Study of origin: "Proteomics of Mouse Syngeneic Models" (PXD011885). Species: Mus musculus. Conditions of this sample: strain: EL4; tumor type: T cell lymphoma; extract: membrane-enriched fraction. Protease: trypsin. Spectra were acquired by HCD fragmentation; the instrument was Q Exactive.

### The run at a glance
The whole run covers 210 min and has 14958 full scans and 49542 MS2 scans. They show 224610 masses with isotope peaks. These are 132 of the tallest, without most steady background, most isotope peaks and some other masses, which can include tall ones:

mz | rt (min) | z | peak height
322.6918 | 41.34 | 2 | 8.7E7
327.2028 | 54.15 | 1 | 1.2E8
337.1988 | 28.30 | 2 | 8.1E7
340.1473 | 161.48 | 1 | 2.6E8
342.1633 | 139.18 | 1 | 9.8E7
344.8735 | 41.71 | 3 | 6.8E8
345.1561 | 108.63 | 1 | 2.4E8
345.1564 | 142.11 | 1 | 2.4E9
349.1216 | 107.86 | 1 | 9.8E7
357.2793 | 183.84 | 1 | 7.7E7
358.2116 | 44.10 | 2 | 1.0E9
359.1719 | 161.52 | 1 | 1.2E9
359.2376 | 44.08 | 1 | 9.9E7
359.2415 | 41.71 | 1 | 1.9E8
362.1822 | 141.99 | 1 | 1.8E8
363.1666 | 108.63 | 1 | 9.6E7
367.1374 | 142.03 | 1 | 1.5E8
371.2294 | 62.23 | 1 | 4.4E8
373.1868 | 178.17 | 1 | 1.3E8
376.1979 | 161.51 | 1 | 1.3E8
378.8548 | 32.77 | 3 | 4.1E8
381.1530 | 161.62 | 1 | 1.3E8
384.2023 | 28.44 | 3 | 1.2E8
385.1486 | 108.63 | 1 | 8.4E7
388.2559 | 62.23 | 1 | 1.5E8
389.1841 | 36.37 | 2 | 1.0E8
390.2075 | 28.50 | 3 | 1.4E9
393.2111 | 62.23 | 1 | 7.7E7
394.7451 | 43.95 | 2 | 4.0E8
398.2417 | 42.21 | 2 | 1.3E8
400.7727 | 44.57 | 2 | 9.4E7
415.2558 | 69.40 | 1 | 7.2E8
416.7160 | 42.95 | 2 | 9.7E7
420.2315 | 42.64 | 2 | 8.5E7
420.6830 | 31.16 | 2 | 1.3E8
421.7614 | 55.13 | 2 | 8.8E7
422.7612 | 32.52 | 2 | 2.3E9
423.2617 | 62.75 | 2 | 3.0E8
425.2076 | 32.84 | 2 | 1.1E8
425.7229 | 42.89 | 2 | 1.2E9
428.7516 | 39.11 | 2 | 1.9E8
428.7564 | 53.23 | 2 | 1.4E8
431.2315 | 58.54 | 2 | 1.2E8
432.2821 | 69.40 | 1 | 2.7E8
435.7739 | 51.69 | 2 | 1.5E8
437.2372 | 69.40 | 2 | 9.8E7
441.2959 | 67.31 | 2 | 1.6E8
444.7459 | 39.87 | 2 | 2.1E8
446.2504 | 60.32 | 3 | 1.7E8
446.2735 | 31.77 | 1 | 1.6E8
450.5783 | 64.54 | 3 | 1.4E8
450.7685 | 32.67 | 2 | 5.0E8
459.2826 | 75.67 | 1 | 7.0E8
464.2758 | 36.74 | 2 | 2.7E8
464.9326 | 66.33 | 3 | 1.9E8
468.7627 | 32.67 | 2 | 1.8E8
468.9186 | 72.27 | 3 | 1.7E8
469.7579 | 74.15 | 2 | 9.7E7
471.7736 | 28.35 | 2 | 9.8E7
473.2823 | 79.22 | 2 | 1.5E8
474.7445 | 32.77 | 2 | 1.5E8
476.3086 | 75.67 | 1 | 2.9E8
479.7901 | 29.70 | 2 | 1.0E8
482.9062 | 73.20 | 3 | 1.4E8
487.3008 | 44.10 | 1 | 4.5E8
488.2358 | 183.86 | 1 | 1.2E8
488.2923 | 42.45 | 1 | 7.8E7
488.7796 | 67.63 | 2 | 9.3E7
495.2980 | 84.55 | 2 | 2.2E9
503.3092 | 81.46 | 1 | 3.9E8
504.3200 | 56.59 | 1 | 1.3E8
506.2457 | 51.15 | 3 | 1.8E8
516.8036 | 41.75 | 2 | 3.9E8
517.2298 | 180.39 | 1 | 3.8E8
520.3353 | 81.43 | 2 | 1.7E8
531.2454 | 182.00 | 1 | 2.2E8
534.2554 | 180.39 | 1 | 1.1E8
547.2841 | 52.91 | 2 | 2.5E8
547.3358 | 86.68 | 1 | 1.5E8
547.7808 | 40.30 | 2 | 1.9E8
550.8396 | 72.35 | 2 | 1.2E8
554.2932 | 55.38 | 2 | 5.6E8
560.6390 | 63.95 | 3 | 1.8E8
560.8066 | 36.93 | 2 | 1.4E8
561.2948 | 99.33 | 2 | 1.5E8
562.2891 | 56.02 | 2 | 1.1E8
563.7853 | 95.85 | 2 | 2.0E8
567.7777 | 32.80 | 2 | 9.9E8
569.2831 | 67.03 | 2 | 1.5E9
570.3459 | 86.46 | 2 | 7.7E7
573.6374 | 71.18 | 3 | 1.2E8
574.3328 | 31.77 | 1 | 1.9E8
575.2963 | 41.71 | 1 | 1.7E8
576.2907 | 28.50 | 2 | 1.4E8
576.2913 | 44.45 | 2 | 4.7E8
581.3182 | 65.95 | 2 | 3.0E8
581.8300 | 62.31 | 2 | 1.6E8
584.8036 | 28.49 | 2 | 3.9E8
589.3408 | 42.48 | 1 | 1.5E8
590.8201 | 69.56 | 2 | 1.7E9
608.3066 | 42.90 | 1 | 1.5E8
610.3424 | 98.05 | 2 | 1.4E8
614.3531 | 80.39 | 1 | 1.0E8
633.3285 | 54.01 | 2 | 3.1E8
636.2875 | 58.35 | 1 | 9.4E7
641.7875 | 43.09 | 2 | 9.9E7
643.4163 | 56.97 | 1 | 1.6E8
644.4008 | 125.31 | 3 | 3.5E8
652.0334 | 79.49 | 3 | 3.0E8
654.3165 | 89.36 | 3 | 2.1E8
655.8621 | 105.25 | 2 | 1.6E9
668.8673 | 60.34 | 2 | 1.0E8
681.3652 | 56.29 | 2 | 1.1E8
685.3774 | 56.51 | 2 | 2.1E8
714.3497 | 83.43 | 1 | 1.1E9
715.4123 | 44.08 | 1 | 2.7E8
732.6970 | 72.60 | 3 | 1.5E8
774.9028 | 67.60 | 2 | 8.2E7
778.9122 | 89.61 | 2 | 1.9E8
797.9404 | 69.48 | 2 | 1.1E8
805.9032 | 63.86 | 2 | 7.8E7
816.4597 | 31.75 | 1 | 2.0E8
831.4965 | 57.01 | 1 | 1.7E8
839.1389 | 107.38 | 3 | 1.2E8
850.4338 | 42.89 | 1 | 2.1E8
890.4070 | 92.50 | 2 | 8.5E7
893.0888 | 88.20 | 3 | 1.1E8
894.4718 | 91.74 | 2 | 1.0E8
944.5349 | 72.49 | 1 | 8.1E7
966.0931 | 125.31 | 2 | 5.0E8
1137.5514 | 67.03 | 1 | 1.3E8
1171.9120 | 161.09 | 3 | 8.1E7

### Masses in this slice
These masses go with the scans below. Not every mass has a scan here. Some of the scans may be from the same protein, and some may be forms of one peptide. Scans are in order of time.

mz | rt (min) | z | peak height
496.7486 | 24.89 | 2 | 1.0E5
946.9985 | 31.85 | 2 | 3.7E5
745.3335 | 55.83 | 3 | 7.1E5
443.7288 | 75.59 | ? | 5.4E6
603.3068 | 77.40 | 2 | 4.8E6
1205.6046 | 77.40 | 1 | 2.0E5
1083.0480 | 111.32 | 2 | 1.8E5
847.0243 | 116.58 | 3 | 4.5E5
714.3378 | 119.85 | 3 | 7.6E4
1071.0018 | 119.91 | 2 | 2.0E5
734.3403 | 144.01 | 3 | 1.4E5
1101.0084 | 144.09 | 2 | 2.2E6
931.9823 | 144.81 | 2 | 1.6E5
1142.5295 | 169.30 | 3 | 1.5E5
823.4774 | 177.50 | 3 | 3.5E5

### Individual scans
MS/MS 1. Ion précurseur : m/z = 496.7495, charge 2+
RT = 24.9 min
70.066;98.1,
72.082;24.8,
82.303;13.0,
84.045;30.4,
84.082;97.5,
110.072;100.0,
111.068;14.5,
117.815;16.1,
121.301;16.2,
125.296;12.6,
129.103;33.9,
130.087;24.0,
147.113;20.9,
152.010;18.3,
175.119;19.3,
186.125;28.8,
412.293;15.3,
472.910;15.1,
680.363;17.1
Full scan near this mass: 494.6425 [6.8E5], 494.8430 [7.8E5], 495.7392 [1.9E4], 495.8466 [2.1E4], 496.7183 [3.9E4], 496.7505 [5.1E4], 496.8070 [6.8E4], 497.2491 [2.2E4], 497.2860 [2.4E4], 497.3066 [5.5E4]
Best hit: no confident match

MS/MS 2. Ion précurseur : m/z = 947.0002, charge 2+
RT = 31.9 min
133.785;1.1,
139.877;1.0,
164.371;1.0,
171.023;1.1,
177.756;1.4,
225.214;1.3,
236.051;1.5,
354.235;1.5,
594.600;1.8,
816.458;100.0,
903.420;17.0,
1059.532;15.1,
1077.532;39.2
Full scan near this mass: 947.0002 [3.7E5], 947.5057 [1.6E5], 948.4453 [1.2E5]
Best hit: no reliable match

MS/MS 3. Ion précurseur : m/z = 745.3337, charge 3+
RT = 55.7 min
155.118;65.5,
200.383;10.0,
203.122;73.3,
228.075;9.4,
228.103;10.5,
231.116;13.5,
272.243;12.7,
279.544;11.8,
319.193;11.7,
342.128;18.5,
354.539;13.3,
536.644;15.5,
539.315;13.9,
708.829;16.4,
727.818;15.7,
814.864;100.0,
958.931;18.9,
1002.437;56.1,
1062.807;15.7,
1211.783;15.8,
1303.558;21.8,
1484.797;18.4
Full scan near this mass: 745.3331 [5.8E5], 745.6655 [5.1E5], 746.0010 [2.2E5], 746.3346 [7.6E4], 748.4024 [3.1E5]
Best hit: VMSSSNPDLTGSHC(cam)AADEEVK, strong, 90%
Fragment ions: 814.864: y15^2, 203.122: a2, 1002.437: y19^2, 1303.558: y12, 958.931: y18^2, 708.829: y13^2, 231.116: b2

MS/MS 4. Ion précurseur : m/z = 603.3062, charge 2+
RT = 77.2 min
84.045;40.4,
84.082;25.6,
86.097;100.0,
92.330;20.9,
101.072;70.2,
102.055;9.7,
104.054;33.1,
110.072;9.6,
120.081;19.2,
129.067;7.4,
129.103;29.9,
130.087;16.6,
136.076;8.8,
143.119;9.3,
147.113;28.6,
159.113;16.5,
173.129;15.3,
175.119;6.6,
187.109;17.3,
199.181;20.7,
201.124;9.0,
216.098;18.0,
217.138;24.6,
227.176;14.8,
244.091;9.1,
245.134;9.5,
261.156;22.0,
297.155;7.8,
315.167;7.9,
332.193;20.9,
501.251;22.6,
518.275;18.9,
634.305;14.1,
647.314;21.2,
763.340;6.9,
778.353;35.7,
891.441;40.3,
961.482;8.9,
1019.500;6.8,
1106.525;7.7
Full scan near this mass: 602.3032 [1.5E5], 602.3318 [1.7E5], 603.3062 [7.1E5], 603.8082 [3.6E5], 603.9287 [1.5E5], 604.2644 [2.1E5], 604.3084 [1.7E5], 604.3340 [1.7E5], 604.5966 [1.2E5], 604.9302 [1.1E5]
Best hit: VSQLMEWANK, very strong, 99%
Fragment ions: 86.097: imm(L/I), 101.072: imm(Q), 84.045: imm(E-H2O), 891.441: y7, 778.353: y6, 104.054: imm(M), 129.103: y1-H2O, 147.113: y1, 84.082: imm(K-NH3), 217.138: internal-LM-CO, 501.251: y4-NH3, 261.156: y2, 647.314: y5, 332.193: y3, 518.275: y4, 216.098: internal-SQ, 187.109: b2, 130.087: y1-NH3, 159.113: a2, 102.055: imm(E), 245.134: internal-LM, 315.167: b3, 297.155: b3-H2O, 1106.525: y9, 1019.500: y8

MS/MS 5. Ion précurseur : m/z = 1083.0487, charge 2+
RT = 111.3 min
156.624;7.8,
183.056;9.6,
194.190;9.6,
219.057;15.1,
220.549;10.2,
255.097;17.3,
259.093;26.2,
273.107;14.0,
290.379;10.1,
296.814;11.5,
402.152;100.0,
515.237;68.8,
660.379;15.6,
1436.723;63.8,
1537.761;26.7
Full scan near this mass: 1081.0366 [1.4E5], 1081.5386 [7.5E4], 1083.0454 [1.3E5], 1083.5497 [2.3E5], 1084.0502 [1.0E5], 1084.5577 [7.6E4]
Best hit: (ac)-TEELITPVYC(cam)TGVSAQVQK, strong, 90%
Fragment ions: 402.152: b3, 515.237: b4, 1436.723: y13, 1537.761: y14, 259.093: internal-EE, 255.097: b2-H2O, 660.379: y6, 273.107: b2

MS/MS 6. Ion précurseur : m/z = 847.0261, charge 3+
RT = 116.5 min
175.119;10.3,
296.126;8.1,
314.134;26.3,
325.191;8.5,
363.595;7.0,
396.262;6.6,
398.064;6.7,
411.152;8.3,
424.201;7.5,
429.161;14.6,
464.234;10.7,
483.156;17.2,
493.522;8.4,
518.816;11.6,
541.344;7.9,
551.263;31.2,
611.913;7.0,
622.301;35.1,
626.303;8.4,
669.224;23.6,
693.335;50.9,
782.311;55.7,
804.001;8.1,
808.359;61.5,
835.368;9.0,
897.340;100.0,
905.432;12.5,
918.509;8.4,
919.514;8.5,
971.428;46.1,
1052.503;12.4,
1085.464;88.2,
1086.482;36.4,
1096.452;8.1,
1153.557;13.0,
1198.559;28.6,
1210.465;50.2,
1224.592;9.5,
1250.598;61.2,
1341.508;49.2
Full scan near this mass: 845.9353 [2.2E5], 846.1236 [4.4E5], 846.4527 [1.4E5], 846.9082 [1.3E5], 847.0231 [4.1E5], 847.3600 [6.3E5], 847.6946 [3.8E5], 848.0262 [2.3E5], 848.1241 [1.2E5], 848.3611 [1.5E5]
Best hit: not identified

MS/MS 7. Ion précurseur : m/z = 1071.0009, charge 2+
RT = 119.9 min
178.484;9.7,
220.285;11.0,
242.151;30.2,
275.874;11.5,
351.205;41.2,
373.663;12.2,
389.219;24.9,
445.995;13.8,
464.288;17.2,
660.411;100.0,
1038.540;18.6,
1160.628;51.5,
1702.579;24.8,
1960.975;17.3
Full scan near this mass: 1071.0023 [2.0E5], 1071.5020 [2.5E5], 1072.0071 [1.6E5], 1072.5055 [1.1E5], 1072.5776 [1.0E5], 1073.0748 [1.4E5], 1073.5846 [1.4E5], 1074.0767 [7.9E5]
Best hit: IQFMC(cam)GEDPSNAMPVIFGK, strong, 90%
Fragment ions: 660.411: y6, 1160.628: y11, 351.205: y3, 242.151: b2, 389.219: b3, 464.288: y4

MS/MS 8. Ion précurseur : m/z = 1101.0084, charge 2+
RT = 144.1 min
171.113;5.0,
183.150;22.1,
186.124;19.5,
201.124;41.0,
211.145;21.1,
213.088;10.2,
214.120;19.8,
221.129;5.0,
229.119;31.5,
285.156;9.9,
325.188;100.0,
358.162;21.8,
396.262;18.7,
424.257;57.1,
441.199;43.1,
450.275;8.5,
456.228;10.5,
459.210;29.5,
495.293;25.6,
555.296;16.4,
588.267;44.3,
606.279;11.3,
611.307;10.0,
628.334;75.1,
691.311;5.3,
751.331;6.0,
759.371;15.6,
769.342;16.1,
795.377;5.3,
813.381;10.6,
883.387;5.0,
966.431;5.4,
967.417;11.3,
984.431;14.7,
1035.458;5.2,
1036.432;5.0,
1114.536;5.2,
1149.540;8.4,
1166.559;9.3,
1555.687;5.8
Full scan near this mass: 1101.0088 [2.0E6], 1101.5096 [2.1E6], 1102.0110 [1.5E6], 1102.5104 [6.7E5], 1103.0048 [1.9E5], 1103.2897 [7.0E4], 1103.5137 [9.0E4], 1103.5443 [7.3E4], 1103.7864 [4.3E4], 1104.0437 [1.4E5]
Best hit: DIETFYNTSIEEMPLNVAD, very strong, 99%
Fragment ions: 325.188: internal-PLN, 628.334: y6, 424.257: internal-PLNV, 588.267: b5-H2O, 441.199: b4-H2O, 201.124: a2, 229.119: b2, 459.210: b4, 495.293: internal-PLNVA, 183.150: internal-PL-CO, 358.162: b3, 211.145: internal-PL, 214.120: internal-NV, 186.124: internal-NV-CO, 769.342: b6, 759.371: y7, 984.431: b8, 606.279: b5, 456.228: internal-MPLN, 611.307: y6-NH3, 285.156: internal-NVA, 751.331: b6-H2O, 966.431: b8-H2O, 883.387: b7, 171.113: internal-VA

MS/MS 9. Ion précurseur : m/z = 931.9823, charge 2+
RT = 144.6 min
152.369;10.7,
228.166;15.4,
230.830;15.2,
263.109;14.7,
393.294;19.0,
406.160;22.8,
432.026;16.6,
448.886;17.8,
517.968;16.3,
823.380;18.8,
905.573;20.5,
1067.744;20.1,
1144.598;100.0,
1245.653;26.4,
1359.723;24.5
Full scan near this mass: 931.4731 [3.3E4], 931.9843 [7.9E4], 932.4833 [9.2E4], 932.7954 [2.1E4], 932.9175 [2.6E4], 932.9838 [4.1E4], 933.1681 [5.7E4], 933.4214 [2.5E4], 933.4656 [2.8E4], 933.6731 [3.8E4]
Best hit: EEFVLTPIEVAIEDMK, weak, 60%
Fragment ions: 1144.598: y10, 1245.653: y11, 406.160: b3

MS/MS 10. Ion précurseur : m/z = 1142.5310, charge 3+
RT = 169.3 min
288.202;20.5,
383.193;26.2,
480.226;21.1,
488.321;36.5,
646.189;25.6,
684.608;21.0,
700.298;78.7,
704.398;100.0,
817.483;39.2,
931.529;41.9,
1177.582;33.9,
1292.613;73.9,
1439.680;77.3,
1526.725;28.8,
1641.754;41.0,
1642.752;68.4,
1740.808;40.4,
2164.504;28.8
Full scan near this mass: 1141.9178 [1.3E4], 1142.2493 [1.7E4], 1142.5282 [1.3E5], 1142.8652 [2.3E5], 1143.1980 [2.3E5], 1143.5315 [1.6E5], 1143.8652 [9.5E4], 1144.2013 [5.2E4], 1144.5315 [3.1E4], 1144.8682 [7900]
Best hit: GMEPEGVIESNWNEIVDSFDDMNLSESLLR, strong, 90%
Fragment ions: 704.398: y6, 700.298: b7, 1439.680: y12, 1292.613: y11, 1642.752: y14 13C, 931.529: y8, 1641.754: y14, 1740.808: y15, 817.483: y7, 488.321: y4, 1177.582: y10, 1526.725: y13, 383.193: internal-PEGV, 288.202: y2

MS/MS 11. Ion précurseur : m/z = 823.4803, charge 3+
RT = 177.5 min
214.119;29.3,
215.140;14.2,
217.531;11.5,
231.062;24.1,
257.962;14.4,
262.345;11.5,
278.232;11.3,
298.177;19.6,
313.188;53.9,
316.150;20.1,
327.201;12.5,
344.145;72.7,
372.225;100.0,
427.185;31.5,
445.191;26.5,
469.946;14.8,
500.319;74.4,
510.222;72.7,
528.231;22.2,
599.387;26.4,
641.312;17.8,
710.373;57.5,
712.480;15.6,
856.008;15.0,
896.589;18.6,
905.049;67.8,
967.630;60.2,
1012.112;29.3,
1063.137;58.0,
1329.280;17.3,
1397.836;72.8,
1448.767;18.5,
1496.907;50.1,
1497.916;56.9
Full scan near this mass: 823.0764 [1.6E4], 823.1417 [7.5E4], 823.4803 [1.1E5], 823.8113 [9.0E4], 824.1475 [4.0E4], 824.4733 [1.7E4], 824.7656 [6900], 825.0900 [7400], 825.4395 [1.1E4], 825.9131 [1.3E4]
Best hit: DDITTIVNVVTSEIAALLVKPQK picked at isotope +1, very strong, 99%
Fragment ions: 372.225: y3, 500.319: y4, 1397.836: y13, 344.145: b3, 905.049: y17^2, 967.630: y9, 1497.916: y14 13C, 313.188: internal-VNV, 1496.907: y14, 427.185: b4-H2O, 214.119: internal-VN, 1012.112: y19^2, 445.191: b4, 599.387: y5, 231.062: b2, 528.231: b5-H2O, 316.150: a3, 896.589: y8, 641.312: b6-H2O, 215.140: internal-IT, 327.201: internal-IVN

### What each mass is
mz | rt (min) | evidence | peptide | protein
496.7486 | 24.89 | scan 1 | unknown | -
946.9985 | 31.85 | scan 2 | unknown | -
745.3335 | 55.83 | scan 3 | VMSSSNPDLTGSHC(cam)AADEEVK | Dock8
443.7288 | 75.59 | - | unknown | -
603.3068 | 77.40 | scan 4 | VSQLMEWANK | Magt1
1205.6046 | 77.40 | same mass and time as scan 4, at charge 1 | VSQLMEWANK | Magt1
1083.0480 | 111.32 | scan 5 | (ac)-TEELITPVYC(cam)TGVSAQVQK | Capn1
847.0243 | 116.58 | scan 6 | unknown | -
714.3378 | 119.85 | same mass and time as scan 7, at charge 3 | IQFMC(cam)GEDPSNAMPVIFGK | Dock8
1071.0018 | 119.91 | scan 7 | IQFMC(cam)GEDPSNAMPVIFGK | Dock8
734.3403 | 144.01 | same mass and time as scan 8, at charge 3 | DIETFYNTSIEEMPLNVAD | Eif4a1
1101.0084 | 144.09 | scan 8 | DIETFYNTSIEEMPLNVAD | Eif4a1
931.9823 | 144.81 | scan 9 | EEFVLTPIEVAIEDMK (uncertain) | Dock8, if the peptide is right
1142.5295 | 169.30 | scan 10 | GMEPEGVIESNWNEIVDSFDDMNLSESLLR | Eif4a1
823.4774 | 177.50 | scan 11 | DDITTIVNVVTSEIAALLVKPQK picked at isotope +1 | Dock8

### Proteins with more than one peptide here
- Scans 3, 7 and 11: 3 peptides of Dedicator of cytokinesis protein 8 (Dock8, Q8C147). These scans cover residues 587-605, 901-921 and 1019-1041 of its 2100 residues. Scan 9 may belong here too.
- Scans 8 and 10: 2 peptides of Eukaryotic initiation factor 4A-I (Eif4a1, P60843). These scans cover residues 16-45 and 386-404 of its 406 residues.